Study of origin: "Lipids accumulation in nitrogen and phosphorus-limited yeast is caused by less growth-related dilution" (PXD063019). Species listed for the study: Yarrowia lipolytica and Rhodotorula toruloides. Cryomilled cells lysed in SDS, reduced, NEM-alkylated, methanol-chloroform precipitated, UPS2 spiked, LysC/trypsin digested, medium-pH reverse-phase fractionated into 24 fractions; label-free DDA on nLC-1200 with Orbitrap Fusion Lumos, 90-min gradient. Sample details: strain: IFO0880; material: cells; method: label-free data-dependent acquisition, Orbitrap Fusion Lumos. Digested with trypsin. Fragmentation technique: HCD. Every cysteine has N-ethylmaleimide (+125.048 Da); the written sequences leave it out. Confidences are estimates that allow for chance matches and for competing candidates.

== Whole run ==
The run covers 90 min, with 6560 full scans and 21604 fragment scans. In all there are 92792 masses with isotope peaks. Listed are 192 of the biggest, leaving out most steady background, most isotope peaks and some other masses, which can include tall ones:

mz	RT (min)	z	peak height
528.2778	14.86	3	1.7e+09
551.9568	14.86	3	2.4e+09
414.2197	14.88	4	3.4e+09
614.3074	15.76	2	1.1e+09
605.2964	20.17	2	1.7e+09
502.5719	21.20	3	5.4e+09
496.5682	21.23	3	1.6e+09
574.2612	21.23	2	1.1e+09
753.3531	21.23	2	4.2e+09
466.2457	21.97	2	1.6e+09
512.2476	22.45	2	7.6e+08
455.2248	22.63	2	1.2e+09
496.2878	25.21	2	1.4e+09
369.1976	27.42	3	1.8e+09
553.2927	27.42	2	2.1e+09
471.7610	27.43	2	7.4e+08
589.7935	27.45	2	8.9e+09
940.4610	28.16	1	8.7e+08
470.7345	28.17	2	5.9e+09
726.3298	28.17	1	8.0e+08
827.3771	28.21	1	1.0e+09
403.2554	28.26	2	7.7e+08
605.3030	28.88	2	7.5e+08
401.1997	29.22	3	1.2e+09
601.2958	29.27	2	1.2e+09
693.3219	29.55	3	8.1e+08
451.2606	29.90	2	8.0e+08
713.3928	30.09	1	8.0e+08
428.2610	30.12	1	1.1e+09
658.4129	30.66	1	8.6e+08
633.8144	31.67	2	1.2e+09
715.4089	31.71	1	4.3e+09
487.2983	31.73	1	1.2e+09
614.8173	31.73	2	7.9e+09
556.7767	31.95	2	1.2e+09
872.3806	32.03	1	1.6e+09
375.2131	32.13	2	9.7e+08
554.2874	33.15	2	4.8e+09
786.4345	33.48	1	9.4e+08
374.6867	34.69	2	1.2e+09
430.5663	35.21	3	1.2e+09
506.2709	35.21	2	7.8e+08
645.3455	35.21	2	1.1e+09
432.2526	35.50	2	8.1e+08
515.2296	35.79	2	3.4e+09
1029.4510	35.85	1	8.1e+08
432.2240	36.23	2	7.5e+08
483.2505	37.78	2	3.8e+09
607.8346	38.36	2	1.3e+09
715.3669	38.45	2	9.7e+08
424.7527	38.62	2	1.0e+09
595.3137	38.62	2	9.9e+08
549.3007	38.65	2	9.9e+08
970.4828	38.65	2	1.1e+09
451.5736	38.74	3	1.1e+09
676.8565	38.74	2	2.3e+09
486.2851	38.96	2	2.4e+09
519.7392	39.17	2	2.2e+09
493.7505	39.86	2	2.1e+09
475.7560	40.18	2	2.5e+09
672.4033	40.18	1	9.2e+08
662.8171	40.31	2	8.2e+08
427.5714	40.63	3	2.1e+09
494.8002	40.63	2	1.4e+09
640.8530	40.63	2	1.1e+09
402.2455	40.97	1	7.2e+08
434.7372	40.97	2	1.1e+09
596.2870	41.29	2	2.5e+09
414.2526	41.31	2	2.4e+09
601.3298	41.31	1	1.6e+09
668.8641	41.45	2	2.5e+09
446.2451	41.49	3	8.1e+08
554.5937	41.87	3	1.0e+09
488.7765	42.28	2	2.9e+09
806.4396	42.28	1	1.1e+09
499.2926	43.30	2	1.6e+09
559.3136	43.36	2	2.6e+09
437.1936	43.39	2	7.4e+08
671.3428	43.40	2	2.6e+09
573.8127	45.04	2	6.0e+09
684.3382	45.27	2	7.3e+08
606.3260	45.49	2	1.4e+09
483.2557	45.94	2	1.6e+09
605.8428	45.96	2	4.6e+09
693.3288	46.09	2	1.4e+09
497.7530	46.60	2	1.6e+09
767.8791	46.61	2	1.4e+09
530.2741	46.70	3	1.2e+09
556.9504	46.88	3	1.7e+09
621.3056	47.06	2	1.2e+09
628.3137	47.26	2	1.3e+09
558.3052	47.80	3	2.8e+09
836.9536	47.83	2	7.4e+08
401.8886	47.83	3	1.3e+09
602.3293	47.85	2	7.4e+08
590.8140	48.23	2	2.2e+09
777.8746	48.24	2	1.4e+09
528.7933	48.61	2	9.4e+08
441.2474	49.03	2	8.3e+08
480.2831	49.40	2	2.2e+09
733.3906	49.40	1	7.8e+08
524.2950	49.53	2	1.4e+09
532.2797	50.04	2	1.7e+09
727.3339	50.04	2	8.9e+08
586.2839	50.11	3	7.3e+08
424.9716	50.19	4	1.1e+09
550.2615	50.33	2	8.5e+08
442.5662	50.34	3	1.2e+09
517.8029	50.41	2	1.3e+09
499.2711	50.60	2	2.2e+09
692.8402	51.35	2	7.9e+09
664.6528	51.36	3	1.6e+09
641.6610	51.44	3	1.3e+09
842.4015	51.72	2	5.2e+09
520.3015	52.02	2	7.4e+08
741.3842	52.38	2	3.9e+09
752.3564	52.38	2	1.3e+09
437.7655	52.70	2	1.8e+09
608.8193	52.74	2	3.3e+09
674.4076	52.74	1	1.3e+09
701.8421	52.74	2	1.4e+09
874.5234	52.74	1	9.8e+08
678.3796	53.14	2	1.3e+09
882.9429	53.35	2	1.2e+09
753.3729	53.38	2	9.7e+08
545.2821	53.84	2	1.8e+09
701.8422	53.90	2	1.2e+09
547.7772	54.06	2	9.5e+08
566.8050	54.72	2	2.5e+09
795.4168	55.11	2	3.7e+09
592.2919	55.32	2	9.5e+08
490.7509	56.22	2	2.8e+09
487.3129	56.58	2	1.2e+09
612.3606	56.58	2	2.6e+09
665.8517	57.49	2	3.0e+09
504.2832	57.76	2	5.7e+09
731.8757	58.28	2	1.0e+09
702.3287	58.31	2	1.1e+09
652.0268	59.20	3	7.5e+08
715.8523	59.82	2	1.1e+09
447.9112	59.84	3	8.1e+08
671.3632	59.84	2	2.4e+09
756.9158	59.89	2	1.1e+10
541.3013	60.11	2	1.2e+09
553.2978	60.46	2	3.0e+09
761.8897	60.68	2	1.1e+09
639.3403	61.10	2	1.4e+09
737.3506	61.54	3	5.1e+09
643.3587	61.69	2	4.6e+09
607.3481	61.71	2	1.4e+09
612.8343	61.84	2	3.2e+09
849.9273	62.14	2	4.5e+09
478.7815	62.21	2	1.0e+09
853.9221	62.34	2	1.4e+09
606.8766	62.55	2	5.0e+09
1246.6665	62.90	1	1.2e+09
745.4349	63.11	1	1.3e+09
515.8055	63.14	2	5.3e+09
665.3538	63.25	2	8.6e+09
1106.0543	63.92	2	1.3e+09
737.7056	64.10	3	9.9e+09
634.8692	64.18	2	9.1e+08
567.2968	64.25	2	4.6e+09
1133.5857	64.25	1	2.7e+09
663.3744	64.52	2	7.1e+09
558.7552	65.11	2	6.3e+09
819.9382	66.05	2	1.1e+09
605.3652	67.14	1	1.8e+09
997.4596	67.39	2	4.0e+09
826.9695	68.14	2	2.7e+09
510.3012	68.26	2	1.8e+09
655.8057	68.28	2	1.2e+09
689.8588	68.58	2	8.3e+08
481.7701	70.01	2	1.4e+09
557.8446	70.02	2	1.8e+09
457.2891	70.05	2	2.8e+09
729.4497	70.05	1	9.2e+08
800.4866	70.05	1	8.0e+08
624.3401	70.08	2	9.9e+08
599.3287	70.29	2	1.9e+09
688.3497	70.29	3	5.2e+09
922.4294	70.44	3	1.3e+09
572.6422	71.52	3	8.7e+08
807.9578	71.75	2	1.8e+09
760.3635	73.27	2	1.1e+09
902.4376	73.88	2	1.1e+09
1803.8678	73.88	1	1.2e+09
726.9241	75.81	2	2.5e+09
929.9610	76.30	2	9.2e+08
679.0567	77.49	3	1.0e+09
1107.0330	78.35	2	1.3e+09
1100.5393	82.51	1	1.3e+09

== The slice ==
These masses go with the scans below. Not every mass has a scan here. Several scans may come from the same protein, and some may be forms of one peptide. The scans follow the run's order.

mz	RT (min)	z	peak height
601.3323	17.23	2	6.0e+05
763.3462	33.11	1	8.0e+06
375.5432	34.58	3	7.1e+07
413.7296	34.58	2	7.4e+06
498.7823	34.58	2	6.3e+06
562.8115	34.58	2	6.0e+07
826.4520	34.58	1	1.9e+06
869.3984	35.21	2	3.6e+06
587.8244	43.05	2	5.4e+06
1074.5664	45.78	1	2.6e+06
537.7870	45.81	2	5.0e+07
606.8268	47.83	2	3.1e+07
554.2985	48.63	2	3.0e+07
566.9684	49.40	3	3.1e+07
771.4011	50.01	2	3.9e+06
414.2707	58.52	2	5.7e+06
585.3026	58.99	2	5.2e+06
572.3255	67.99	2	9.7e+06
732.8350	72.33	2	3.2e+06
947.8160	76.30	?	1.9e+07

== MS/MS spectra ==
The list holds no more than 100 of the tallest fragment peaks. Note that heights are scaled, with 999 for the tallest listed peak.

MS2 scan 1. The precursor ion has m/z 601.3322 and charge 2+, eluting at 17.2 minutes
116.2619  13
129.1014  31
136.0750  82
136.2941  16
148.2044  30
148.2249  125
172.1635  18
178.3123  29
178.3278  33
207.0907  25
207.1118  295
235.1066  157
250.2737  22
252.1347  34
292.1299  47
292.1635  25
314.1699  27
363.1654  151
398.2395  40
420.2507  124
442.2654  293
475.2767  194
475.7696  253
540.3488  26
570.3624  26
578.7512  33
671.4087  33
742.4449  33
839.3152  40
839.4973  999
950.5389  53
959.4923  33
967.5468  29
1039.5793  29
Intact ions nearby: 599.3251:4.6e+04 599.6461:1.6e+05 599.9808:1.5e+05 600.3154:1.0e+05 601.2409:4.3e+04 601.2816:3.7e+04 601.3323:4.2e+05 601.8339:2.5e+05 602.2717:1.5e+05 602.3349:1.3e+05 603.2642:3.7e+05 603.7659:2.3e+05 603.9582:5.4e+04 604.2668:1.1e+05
Fragment assignments:
129.1014  y1-18
136.0750  imm Y
207.1118  a2
235.1066  b2
292.1299  int YQ
363.1654  b3
398.2395  int PATK
420.2507  y8(2+)
442.2654  y4
475.2767  y9-18(2+)
475.7696  y9-17(2+)
570.3624  y5
671.4087  y6
742.4449  y7
839.4973  y8
950.5389  y9-17
967.5468  y9
Suggested sequence: AYQPATKPPTK (almost certain, 99%)
Source protein: 26S proteasome regulatory subunit RPN2 (FGENESH: predicted gene_3.233, A0A0K3CFE6)

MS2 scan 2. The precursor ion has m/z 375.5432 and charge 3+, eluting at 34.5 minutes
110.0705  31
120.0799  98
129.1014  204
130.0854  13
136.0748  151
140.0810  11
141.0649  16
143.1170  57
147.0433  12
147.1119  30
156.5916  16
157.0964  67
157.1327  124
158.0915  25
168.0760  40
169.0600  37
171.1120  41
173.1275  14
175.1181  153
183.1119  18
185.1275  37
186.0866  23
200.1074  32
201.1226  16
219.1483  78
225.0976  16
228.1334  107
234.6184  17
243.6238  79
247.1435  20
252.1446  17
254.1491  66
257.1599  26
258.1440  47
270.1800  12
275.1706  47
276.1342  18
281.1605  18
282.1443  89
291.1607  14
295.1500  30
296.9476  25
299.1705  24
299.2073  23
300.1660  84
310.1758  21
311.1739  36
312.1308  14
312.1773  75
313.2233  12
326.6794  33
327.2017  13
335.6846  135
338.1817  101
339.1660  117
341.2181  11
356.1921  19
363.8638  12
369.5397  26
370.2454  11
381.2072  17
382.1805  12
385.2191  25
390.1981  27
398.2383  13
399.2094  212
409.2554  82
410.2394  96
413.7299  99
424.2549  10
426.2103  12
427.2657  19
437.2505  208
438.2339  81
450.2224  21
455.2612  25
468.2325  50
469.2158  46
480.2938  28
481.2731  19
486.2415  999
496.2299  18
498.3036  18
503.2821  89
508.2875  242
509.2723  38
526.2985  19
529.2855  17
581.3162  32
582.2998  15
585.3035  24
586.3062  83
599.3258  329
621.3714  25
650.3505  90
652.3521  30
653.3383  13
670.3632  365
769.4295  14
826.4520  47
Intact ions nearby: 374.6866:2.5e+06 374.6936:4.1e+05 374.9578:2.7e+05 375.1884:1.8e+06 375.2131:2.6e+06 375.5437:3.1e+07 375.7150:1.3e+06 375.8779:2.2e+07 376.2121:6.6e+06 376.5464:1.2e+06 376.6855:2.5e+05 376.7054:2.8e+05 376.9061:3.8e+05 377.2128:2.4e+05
Fragment assignments:
110.0705  imm H
129.1014  int GV-28
143.1170  int GL-28
156.5916  y2(2+)
157.0964  int GV
157.1327  int AL-28
158.0915  a2
168.0760  b2-18
169.0600  b2-17
171.1120  int GL
173.1275  int LS-28
175.1181  y1
183.1119  int LS-18
185.1275  int AL
186.0866  b2
200.1074  y3(2+)
201.1226  int LS
225.0976  int SH
228.1334  int GLG
234.6184  y4-18(2+)
243.6238  y4(2+)
270.1800  int LGV
281.1605  b3-18
282.1443  b3-17
291.1607  y5-18(2+)
295.1500  y2-17
299.1705  b3
300.1660  y5(2+)
312.1308  int SSH
312.1773  y2
326.6794  y6-18(2+)
327.2017  int GLGV
335.6846  y6(2+)
338.1817  b4-18
339.1660  b4-17
341.2181  int LGVA
356.1921  b4
369.5397  parent-18(3+)
382.1805  y3-17
385.2191  y7(2+)
399.2094  y3
413.7299  y8(2+)
427.2657  a5
437.2505  b5-18
438.2339  b5-17
455.2612  b5
468.2325  y4-18
469.2158  y4-17
486.2415  y4
498.3036  a6
508.2875  b6-18
509.2723  b6-17
526.2985  b6
581.3162  y5-18
582.2998  y5-17
599.3258  y5
621.3714  b7-18
652.3521  y6-18
653.3383  y6-17
670.3632  y6
769.4295  y7
826.4520  y8
Suggested sequence: QGLGVALSSHR (almost certain, 99%)
Source protein: 26S proteasome regulatory subunit RPN2 (FGENESH: predicted gene_3.233, A0A0K3CFE6)

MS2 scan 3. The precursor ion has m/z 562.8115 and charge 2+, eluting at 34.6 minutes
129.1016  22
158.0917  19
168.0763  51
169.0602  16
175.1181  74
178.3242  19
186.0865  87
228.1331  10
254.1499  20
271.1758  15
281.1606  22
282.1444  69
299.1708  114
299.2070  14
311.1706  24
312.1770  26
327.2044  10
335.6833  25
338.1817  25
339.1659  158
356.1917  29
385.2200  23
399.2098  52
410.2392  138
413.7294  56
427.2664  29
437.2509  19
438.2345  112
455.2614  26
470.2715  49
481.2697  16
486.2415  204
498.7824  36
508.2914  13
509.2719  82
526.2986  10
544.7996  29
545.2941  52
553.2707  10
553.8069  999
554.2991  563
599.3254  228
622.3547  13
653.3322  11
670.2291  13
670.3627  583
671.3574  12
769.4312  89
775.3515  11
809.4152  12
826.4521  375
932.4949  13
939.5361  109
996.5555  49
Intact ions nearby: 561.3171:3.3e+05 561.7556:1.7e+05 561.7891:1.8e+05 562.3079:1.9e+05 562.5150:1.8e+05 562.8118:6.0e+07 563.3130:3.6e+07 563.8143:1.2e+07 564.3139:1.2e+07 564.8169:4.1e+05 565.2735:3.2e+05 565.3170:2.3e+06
Same neutral mass as scan 2, in a different charge state and at about the same time. Recurring here: that scan's y4, y5, y6, y6(2+), y7, y7(2+), y8 and y8(2+).
Fragment assignments:
158.0917  a2
168.0763  b2-18
169.0602  b2-17
175.1181  y1
186.0865  b2
228.1331  int GLG
271.1758  a3
281.1606  b3-18
282.1444  b3-17
299.1708  b3
312.1770  y2
327.2044  int GLGV
335.6833  y6(2+)
338.1817  b4-18
339.1659  b4-17
356.1917  b4
385.2200  y7(2+)
399.2098  y3
413.7294  y8(2+)
427.2664  a5
437.2509  b5-18
438.2345  b5-17
455.2614  b5
470.2715  y9(2+)
486.2415  y4
498.7824  y10(2+)
508.2914  b6-18
509.2719  b6-17
526.2986  b6
553.8069  parent-18(2+)
554.2991  parent-17(2+)
599.3254  y5
622.3547  b7-17
653.3322  y6-17
670.3627  y6
769.4312  y7
826.4521  y8
932.4949  b10-18
939.5361  y9
996.5555  y10
Suggested sequence: QGLGVALSSHR (almost certain, 99%)
Source protein: 26S proteasome regulatory subunit RPN2 (FGENESH: predicted gene_3.233, A0A0K3CFE6)

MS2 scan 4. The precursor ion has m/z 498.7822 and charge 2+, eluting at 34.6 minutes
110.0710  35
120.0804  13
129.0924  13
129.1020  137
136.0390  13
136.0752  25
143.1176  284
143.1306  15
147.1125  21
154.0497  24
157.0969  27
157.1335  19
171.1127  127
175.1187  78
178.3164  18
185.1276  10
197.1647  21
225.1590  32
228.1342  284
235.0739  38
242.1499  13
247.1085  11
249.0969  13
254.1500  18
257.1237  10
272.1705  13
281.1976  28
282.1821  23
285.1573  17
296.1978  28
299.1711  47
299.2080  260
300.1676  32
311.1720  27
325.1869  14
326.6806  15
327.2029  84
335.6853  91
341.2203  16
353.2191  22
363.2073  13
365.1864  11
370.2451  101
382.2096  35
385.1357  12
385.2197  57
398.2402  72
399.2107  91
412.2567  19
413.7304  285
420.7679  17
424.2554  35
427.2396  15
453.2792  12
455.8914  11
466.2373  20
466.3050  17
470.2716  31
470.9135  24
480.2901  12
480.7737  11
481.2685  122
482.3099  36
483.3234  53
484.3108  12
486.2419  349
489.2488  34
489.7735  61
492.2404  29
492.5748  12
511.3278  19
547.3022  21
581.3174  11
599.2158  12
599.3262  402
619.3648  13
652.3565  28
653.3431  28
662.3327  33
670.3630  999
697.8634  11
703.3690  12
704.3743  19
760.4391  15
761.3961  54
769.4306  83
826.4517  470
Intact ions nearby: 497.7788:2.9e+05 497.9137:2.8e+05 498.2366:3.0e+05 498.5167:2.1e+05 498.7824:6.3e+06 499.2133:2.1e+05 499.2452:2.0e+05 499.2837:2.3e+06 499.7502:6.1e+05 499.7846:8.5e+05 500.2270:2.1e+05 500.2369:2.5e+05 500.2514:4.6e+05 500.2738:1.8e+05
Compared with scan 2, this peptide measures about 128.06 Da lighter. The two peak together, so the shorter may have broken off the longer in the ion source. Shared peaks include scan 2's y5, y5(2+), y6, y6(2+), y7, y7(2+), y8 and y8(2+). Shifted by that mass: scan 2's b3 to 171.1127 (b2 here), b4 to 228.1342 (b3 here), b5 to 327.2029 (b4 here), b6 to 398.2402 (b5 here).
Fragment assignments:
110.0710  imm H
129.1020  int GV-28
143.1176  a2
157.0969  int GV
157.1335  int AL-28
171.1127  b2
175.1187  y1
185.1276  int AL
228.1342  b3
299.2080  a4
300.1676  y5(2+)
326.6806  y6-18(2+)
327.2029  b4
335.6853  y6(2+)
341.2203  int LGVA
370.2451  a5
385.2197  y7(2+)
398.2402  b5
399.2107  y3
413.7304  y8(2+)
470.2716  y9(2+)
486.2419  y4
489.7735  parent-18(2+)
511.3278  b6
581.3174  y5-18
599.3262  y5
652.3565  y6-18
653.3431  y6-17
670.3630  y6
769.4306  y7
826.4517  y8
Suggested sequence: GLGVALSSHR (almost certain, 99%)
Source protein: 26S proteasome regulatory subunit RPN2 (FGENESH: predicted gene_3.233, A0A0K3CFE6)

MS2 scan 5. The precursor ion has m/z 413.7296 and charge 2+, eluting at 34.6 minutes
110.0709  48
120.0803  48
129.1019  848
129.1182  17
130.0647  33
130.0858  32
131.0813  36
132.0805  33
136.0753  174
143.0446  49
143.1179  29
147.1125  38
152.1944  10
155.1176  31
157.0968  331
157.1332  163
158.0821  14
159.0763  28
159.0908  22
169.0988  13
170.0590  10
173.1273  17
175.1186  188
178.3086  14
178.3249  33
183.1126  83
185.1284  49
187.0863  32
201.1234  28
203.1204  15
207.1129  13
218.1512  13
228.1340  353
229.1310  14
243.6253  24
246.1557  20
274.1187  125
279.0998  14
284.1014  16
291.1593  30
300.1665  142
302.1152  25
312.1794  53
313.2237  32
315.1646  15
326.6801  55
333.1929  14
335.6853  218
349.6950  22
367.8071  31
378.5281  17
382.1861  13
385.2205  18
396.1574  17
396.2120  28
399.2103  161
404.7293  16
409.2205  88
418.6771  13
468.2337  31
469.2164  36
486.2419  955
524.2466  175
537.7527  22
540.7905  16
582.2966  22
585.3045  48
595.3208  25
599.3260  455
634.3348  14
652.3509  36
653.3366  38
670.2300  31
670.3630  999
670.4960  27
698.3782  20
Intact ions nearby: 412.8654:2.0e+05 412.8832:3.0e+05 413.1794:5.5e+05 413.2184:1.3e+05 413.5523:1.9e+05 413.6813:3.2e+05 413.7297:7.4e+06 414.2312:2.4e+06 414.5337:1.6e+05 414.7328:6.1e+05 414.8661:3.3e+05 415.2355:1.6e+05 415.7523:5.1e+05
Against scan 4, this peptide measures about 170.11 Da lighter. The two peak together, so the shorter may have broken off the longer in the ion source. The peaks in common include scan 4's y1, y3, y4, y5, y5(2+), y6, y6(2+) and y7(2+). Shifted by that mass: that scan's b4 to 157.0968 (b2 here), b5 to 228.1340 (b3 here).
Fragment assignments:
110.0709  imm H
129.1019  a2
157.0968  b2
157.1332  int AL-28
173.1273  int LS-28
175.1186  y1
183.1126  int LS-18
185.1284  int AL
201.1234  int LS
228.1340  b3
243.6253  y4(2+)
291.1593  y5-18(2+)
300.1665  y5(2+)
312.1794  y2
335.6853  y6(2+)
382.1861  y3-17
385.2205  y7(2+)
399.2103  y3
404.7293  parent-18(2+)
468.2337  y4-18
469.2164  y4-17
486.2419  y4
582.2966  y5-17
599.3260  y5
634.3348  b7-18
653.3366  y6-17
670.3630  y6
Suggested sequence: GVALSSHR (almost certain, 99%)
Source protein: 26S proteasome regulatory subunit RPN2 (FGENESH: predicted gene_3.233, A0A0K3CFE6)

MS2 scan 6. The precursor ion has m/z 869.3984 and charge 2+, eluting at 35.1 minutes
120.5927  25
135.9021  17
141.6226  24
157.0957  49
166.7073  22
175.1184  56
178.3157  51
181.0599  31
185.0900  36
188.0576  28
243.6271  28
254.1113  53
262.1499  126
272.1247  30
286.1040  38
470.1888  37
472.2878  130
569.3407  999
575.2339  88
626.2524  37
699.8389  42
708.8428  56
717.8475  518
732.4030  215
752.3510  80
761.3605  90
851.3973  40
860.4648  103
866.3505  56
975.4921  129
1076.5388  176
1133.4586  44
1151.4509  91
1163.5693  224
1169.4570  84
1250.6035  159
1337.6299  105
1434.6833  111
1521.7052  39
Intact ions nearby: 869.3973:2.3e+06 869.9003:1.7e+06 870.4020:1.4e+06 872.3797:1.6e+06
Fragment assignments:
175.1184  y1
254.1113  int SSP-18
262.1499  y2
272.1247  int SSP
286.1040  b3-18
470.1888  b5-18
472.2878  y4
569.3407  y5
575.2339  b6
708.8428  y13-18(2+)
717.8475  y13(2+)
732.4030  y6
752.3510  y14-18(2+)
761.3605  y14(2+)
860.4648  y7
975.4921  y8
1076.5388  y9
1151.4509  b11-18
1163.5693  y10
1169.4570  b11
1250.6035  y11
1337.6299  y12
1434.6833  y13
1521.7052  y14
Suggested sequence: ESSPSSSTDQYPPISR (almost certain, 99%)
Source protein: DUF221-domain-containing protein (FGENESH: predicted gene_7.377, A0A0K3CLP7)

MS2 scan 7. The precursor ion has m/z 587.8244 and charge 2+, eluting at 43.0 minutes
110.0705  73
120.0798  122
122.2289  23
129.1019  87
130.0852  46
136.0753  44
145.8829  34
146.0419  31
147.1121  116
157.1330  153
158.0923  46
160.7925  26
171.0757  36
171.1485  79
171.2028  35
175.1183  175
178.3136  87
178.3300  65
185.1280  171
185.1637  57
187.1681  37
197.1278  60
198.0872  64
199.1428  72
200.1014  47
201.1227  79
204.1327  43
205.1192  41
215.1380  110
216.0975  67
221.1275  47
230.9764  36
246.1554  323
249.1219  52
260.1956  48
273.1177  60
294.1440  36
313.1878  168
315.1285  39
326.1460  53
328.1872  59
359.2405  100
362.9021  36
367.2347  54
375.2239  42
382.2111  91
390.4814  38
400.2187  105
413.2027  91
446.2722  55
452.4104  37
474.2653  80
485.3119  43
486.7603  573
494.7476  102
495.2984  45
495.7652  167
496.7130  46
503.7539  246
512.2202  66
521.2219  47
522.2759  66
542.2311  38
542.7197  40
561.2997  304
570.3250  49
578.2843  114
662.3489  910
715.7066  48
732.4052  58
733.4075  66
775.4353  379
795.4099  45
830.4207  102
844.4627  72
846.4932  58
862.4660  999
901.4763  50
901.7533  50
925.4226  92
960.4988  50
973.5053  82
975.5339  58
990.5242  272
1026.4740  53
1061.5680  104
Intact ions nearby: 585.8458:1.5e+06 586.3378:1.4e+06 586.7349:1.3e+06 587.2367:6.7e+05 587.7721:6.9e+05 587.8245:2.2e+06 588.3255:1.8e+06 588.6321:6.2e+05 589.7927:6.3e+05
Fragment assignments:
157.1330  a2
158.0923  y1-17
175.1183  y1
185.1280  b2
197.1278  int IT-18
198.0872  int QS-18
200.1014  int AQ
201.1227  int SI
215.1380  int IT
216.0975  int QS
313.1878  b3
359.2405  y3
382.2111  b4-18
400.2187  b4
474.2653  y4
486.7603  y9-18(2+)
495.2984  b5-18
495.7652  y9(2+)
522.2759  y10-18(2+)
561.2997  y5
662.3489  y6
775.4353  y7
844.4627  y8-18
862.4660  y8
973.5053  y9-17
990.5242  y9
1061.5680  y10
Suggested sequence: LAQSITSDALR (almost certain, 99%)
Source protein: DUF221-domain-containing protein (FGENESH: predicted gene_7.377, A0A0K3CLP7)

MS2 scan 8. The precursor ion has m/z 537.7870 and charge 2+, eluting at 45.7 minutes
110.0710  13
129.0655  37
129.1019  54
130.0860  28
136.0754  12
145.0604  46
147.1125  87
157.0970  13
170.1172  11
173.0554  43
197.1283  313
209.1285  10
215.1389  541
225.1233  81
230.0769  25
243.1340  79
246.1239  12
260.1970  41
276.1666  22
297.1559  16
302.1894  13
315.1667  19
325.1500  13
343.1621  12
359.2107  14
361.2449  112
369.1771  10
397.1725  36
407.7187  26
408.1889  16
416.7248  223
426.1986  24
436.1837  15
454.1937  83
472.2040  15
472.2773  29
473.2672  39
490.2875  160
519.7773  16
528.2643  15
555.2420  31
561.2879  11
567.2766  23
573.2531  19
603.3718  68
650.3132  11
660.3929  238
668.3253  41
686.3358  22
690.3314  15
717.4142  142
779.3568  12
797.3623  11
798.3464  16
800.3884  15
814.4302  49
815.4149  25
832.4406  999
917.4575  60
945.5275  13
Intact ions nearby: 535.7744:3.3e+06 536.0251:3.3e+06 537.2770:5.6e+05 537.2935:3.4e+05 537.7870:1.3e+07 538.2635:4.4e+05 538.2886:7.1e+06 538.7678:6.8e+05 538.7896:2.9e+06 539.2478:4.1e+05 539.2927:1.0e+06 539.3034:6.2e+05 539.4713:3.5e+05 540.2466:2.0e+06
Fragment assignments:
129.1019  y1-18
130.0860  y1-17
145.0604  int DG-28
147.1125  y1
173.0554  int DG
215.1389  a2
225.1233  b2-18
230.0769  int DGG
243.1340  b2
260.1970  y2
302.1894  y5(2+)
343.1621  int IDGG
359.2107  y7(2+)
361.2449  y3
397.1725  b4-18
407.7187  y8-18(2+)
416.7248  y8(2+)
454.1937  b5-18
472.2040  b5
472.2773  y4-18
473.2672  y9(2+)
490.2875  y4
567.2766  b6-18
603.3718  y5
660.3929  y6
717.4142  y7
797.3623  b8-18
814.4302  y8-18
815.4149  y8-17
832.4406  y8
945.5275  y9
Suggested sequence: EIDGGLETLK (almost certain, 99%)
Source protein: Probable electron transfer flavoprotein subunit beta (RHTO0S_09e04148g, A0A061BBX0)

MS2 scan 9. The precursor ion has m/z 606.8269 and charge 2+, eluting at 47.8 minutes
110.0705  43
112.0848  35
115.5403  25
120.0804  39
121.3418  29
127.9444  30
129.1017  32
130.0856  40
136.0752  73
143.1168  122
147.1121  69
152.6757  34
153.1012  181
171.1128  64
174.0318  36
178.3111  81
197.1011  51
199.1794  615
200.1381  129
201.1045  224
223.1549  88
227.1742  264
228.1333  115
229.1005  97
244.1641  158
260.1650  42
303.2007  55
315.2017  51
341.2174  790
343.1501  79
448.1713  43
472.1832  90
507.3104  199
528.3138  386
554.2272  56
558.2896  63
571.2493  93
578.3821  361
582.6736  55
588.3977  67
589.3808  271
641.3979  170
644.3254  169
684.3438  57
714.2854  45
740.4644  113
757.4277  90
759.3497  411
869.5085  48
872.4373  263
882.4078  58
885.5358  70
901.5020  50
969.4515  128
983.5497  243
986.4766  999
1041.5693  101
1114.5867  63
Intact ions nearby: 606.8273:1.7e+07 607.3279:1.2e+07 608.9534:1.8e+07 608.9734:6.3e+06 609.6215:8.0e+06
Fragment assignments:
129.1017  y1-18
130.0856  y1-17
147.1121  y1
199.1794  a2
200.1381  int LN-28
227.1742  b2
228.1333  int LN
244.1641  y2
341.2174  b3
644.3254  y6
759.3497  y7
872.4373  b8
969.4515  y9-17
986.4766  y9
Suggested sequence: LLNLDSSEPPK (almost certain, 99%)
Source protein: 26S proteasome regulatory subunit RPN2 (FGENESH: predicted gene_3.233, A0A0K3CFE6)

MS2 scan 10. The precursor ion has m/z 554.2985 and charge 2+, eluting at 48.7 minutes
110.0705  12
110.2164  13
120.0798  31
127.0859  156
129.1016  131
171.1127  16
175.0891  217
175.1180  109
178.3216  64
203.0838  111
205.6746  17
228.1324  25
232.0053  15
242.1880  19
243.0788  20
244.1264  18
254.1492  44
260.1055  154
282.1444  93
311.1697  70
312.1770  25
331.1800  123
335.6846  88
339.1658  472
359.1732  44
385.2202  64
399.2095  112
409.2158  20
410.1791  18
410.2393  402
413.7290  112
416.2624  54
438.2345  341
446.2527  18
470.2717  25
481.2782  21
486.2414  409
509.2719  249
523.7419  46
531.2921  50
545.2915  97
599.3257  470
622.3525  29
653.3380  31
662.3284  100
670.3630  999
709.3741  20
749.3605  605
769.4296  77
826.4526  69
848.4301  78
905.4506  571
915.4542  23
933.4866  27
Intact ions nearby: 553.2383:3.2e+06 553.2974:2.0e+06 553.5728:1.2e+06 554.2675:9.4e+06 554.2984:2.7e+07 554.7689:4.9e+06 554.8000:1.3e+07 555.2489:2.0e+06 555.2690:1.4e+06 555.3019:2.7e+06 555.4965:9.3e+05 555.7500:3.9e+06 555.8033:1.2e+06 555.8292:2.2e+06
Relative to scan 2, this peptide measures about 17.03 Da lighter. Shared peaks include that scan's y4, y5, y6, y6(2+), y7, y7(2+), y8 and y8(2+). Shifted by that mass: scan 2's b3 to 282.1444, b4 to 339.1658, b5 to 438.2345, b6 to 509.2719.
Fragment assignments:
110.0705  imm H
171.1127  int GL
175.1180  y1
228.1324  int GLG
254.1492  a3
282.1444  b3
311.1697  a4
312.1770  y2
335.6846  y6(2+)
339.1658  b4
385.2202  y7(2+)
399.2095  y3
410.2393  a5
413.7290  y8(2+)
438.2345  b5
470.2717  y9(2+)
481.2782  a6
486.2414  y4
509.2719  b6
545.2915  parent-18(2+)
599.3257  y5
622.3525  b7
653.3380  y6-17
670.3630  y6
769.4296  y7
826.4526  y8
933.4866  b10
Suggested sequence: [Gln->pyro-Glu]-QGLGVALSSHR (almost certain, 99%)
Source protein: 26S proteasome regulatory subunit RPN2 (FGENESH: predicted gene_3.233, A0A0K3CFE6)
Further peaks fit a co-eluting peptide: AMGVSMDQLR, charge 2, m/z 554.27; its peaks: b2 203.0838, b3 260.1055, b4 359.1732, y3 416.2624, y4 531.2921, y5 662.3284, y6 749.3605, y7 848.4301, y8 905.4506

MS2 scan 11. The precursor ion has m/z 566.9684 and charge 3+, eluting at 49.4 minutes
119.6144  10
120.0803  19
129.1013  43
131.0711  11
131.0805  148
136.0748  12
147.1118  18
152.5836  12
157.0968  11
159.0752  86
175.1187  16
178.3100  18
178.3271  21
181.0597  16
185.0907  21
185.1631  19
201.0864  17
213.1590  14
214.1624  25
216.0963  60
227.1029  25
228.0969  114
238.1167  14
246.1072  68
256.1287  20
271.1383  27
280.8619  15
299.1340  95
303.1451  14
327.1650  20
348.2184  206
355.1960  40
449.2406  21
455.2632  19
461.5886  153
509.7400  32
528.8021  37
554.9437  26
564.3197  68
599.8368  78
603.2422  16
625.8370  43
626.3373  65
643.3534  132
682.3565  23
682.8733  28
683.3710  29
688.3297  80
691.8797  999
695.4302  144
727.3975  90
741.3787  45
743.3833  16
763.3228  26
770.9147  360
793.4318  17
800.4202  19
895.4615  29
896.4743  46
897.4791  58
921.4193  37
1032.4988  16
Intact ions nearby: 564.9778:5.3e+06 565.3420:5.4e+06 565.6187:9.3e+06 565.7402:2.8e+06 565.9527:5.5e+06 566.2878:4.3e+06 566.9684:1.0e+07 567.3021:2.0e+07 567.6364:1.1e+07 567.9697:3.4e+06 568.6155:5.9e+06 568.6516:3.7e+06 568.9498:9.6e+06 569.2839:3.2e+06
Fragment assignments:
120.0803  imm F
131.0805  a2
157.0968  int PS-28
159.0752  b2
175.1187  y1
185.0907  int PS
228.0969  b3-18
238.1167  int SAP-18
246.1072  b3
256.1287  int SAP
299.1340  b4-18
327.1650  int ASAP
348.2184  y6(2+)
455.2632  y8(2+)
528.8021  y9(2+)
564.3197  y10(2+)
599.8368  y11(2+)
643.3534  y12(2+)
682.8733  y13-18(2+)
683.3710  y13-17(2+)
691.8797  y13(2+)
695.4302  y6
727.3975  y14(2+)
770.9147  y15(2+)
793.4318  y7-17
Suggested sequence: SASAPSAAFVDPARVPR (almost certain, 99%)
Source protein: 26S proteasome regulatory subunit RPN2 (FGENESH: predicted gene_3.233, A0A0K3CFE6)

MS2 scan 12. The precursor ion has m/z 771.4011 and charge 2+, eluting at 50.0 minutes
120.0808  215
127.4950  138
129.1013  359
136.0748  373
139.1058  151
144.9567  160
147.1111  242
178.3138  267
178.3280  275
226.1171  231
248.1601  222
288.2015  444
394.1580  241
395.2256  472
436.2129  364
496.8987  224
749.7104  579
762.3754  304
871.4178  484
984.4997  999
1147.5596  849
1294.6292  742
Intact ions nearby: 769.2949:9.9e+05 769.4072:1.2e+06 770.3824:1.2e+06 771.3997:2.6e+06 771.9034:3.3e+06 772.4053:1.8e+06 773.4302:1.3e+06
Fragment assignments:
120.0808  imm F
129.1013  y1-18
136.0748  imm Y
147.1111  y1
248.1601  y2
395.2256  y3
436.2129  b7(2+)
871.4178  b7
984.4997  b8
1147.5596  b9
1294.6292  b10
Suggested sequence: RQTELNELYFTK (highly likely, 90%)
Source protein: DUF221-domain-containing protein (FGENESH: predicted gene_7.377, A0A0K3CLP7)

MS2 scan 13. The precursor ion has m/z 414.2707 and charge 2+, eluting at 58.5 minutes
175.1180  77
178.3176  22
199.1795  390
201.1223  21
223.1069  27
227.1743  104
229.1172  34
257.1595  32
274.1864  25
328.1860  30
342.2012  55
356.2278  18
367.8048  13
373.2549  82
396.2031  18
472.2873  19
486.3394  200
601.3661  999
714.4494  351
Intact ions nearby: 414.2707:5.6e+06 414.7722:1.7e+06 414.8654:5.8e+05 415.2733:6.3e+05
Fragment assignments:
175.1180  y1
199.1795  a2
201.1223  int LD-28
227.1743  b2
229.1172  int LD
257.1595  y2-17
274.1864  y2
328.1860  int DIV
342.2012  b3
356.2278  y3-17
373.2549  y3
486.3394  y4
601.3661  y5
714.4494  y6
Suggested sequence: ILDIVVR (almost certain, 99%)
Source protein: 26S proteasome regulatory subunit RPN2 (FGENESH: predicted gene_3.233, A0A0K3CFE6)

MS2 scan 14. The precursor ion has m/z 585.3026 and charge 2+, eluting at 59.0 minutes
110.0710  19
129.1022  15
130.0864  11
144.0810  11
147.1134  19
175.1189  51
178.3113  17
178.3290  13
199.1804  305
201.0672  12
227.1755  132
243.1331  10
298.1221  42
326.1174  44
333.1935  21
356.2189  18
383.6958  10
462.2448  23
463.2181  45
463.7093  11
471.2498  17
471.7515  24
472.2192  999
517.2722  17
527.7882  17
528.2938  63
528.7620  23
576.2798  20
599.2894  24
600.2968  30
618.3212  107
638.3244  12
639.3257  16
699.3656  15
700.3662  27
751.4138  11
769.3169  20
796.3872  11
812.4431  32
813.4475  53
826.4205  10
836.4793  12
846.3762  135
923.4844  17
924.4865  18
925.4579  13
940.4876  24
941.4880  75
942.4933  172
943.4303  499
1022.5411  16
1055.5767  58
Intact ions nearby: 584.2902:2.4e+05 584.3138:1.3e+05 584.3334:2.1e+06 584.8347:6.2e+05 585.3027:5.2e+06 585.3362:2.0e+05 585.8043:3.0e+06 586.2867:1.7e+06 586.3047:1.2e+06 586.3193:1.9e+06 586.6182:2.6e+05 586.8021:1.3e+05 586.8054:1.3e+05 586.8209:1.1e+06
Fragment assignments:
175.1189  y1
199.1804  a2
227.1755  b2
298.1221  int PC-28
326.1174  int PC
463.2181  y7-18(2+)
463.7093  y7-17(2+)
472.2192  y7(2+)
517.2722  y4
528.7620  y8(2+)
618.3212  y5
769.3169  int PCTNLD
846.3762  y6
943.4303  y7
Suggested sequence: LLPCTNLDR (highly likely, 95%)
Source protein: BY PROTMAP: gi|342320871|gb|EGU12809.1| SCF E3 ubiquitin ligase complex F-box protein grrA [Rhodotorula glutinis ATCC 204091] (FGENESH: predicted gene_5.144, A0A0K3CCV1)

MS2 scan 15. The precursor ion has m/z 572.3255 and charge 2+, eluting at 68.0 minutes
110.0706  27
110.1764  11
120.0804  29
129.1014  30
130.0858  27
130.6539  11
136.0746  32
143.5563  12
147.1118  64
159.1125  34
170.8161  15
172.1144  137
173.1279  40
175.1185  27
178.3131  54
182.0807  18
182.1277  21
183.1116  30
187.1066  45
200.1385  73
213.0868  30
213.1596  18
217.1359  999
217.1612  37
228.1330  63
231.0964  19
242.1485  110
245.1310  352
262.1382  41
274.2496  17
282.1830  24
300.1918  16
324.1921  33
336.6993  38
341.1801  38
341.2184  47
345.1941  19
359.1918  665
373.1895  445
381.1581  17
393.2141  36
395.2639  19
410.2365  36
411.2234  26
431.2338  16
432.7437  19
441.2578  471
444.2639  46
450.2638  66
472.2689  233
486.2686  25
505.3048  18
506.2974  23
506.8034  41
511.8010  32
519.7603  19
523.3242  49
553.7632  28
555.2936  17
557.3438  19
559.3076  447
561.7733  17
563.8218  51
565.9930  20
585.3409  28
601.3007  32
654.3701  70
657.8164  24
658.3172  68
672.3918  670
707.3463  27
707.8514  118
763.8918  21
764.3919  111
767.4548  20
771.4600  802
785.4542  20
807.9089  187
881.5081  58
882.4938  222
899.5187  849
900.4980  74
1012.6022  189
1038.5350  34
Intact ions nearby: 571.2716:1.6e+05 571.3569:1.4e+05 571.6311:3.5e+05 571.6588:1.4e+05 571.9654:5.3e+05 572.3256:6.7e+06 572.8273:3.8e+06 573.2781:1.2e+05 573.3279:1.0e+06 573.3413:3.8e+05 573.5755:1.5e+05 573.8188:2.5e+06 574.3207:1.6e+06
Fragment assignments:
129.1014  y1-18
130.0858  y1-17
147.1118  y1
200.1385  int QV-28
213.0868  int PD
213.1596  int VL
217.1359  a2
228.1330  int QV
242.1485  int LQ
245.1310  b2
262.1382  y2
282.1830  int VLS-18
300.1918  int VLS
336.6993  y6(2+)
341.1801  y3-18
341.2184  int LQV
345.1941  a3
359.1918  y3
373.1895  b3
441.2578  y8-18(2+)
450.2638  y8(2+)
506.8034  y9(2+)
557.3438  a5
559.3076  y5
585.3409  b5
672.3918  y6
771.4600  y7
785.4542  b7
881.5081  y8-18
882.4938  y8-17
899.5187  y8
1012.6022  y9
Suggested sequence: MLQVLSLPDK (almost certain, 99%)
Source protein: BY PROTMAP: gi|342320871|gb|EGU12809.1| SCF E3 ubiquitin ligase complex F-box protein grrA [Rhodotorula glutinis ATCC 204091] (FGENESH: predicted gene_5.144, A0A0K3CCV1)

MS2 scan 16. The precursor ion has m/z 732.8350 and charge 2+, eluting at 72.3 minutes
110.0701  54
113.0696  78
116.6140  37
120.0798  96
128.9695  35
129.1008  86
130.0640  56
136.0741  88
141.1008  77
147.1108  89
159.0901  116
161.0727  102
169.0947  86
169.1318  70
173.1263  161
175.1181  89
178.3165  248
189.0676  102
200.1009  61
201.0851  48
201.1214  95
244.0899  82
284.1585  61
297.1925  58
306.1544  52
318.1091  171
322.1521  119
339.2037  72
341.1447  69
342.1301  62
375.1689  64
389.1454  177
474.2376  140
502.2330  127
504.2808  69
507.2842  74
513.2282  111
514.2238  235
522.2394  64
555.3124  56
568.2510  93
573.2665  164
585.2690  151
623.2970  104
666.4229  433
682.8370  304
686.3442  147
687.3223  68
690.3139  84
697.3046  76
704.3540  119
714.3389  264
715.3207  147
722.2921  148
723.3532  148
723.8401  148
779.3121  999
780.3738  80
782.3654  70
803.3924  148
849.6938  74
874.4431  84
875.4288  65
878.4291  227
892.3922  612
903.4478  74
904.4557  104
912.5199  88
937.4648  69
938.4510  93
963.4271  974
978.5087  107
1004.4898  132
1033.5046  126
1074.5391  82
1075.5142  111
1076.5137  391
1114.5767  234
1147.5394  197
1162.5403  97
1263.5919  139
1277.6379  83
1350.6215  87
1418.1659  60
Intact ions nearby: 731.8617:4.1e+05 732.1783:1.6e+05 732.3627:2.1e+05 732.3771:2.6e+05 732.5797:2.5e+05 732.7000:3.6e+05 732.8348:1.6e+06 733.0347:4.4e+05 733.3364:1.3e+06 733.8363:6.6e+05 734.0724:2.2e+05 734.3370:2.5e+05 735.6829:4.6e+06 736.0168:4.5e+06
Fragment assignments:
161.0727  a2
175.1181  y1
189.0676  b2
306.1544  y2
318.1091  b3
389.1454  b4
474.2376  a5
502.2330  b5
573.2665  b6
686.3442  b7
722.2921  y5
779.3121  y6
892.3922  y7
963.4271  y8
1076.5137  y9
1147.5394  y10
Suggested sequence: GMEALALGCTSMR (almost certain, 99%)
Source protein: BY PROTMAP: gi|342320871|gb|EGU12809.1| SCF E3 ubiquitin ligase complex F-box protein grrA [Rhodotorula glutinis ATCC 204091] (FGENESH: predicted gene_5.144, A0A0K3CCV1)

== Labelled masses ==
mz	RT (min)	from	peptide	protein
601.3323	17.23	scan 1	AYQPATKPPTK	26S proteasome regulatory subunit RPN2 (A0A0K3CFE6)
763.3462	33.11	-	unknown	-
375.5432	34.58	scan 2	QGLGVALSSHR	26S proteasome regulatory subunit RPN2 (A0A0K3CFE6)
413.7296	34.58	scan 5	GVALSSHR	26S proteasome regulatory subunit RPN2 (A0A0K3CFE6)
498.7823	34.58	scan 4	GLGVALSSHR	26S proteasome regulatory subunit RPN2 (A0A0K3CFE6)
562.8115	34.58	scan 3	QGLGVALSSHR	26S proteasome regulatory subunit RPN2 (A0A0K3CFE6)
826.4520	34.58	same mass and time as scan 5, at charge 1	GVALSSHR	26S proteasome regulatory subunit RPN2 (A0A0K3CFE6)
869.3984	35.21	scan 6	ESSPSSSTDQYPPISR	DUF221-domain-containing protein (A0A0K3CLP7)
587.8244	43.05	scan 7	LAQSITSDALR	DUF221-domain-containing protein (A0A0K3CLP7)
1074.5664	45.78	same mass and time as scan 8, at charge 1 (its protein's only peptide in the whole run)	EIDGGLETLK	Probable electron transfer flavoprotein subunit beta (A0A061BBX0) (rests on one peptide)
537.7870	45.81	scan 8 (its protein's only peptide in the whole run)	EIDGGLETLK	Probable electron transfer flavoprotein subunit beta (A0A061BBX0) (rests on one peptide)
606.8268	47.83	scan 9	LLNLDSSEPPK	26S proteasome regulatory subunit RPN2 (A0A0K3CFE6)
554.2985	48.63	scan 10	[Gln->pyro-Glu]-QGLGVALSSHR	26S proteasome regulatory subunit RPN2 (A0A0K3CFE6)
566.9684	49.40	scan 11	SASAPSAAFVDPARVPR	26S proteasome regulatory subunit RPN2 (A0A0K3CFE6)
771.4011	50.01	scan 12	RQTELNELYFTK	DUF221-domain-containing protein (A0A0K3CLP7)
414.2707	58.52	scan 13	ILDIVVR	26S proteasome regulatory subunit RPN2 (A0A0K3CFE6)
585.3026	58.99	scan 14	LLPCTNLDR	BY PROTMAP: gi|342320871|gb|EGU12809.1| SCF E3 ubiquitin ligase complex F-box protein grrA [Rhodotorula glutinis ATCC 204091] (A0A0K3CCV1)
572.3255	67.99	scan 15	MLQVLSLPDK	BY PROTMAP: gi|342320871|gb|EGU12809.1| SCF E3 ubiquitin ligase complex F-box protein grrA [Rhodotorula glutinis ATCC 204091] (A0A0K3CCV1)
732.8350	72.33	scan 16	GMEALALGCTSMR	BY PROTMAP: gi|342320871|gb|EGU12809.1| SCF E3 ubiquitin ligase complex F-box protein grrA [Rhodotorula glutinis ATCC 204091] (A0A0K3CCV1)
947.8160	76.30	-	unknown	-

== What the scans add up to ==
- Scans 1, 2, 3, 4, 5, 9, 10, 11 and 13: 7 peptides of 26S proteasome regulatory subunit RPN2 (FGENESH: predicted gene_3.233, A0A0K3CFE6). These scans cover residues 120-136, 161-171, 191-197, 252-262 and 818-828 of its 1035 residues.
- Scans 6, 7 and 12: 3 peptides of DUF221-domain-containing protein (FGENESH: predicted gene_7.377, A0A0K3CLP7). These scans cover residues 49-59, 1463-1478 and 1500-1511 of its 2528 residues.
- Scans 14, 15 and 16: 3 peptides of BY PROTMAP: gi|342320871|gb|EGU12809.1| SCF E3 ubiquitin ligase complex F-box protein grrA [Rhodotorula glutinis ATCC 204091] (FGENESH: predicted gene_5.144, A0A0K3CCV1). These scans cover residues 165-174, 202-210 and 275-287 of its 959 residues.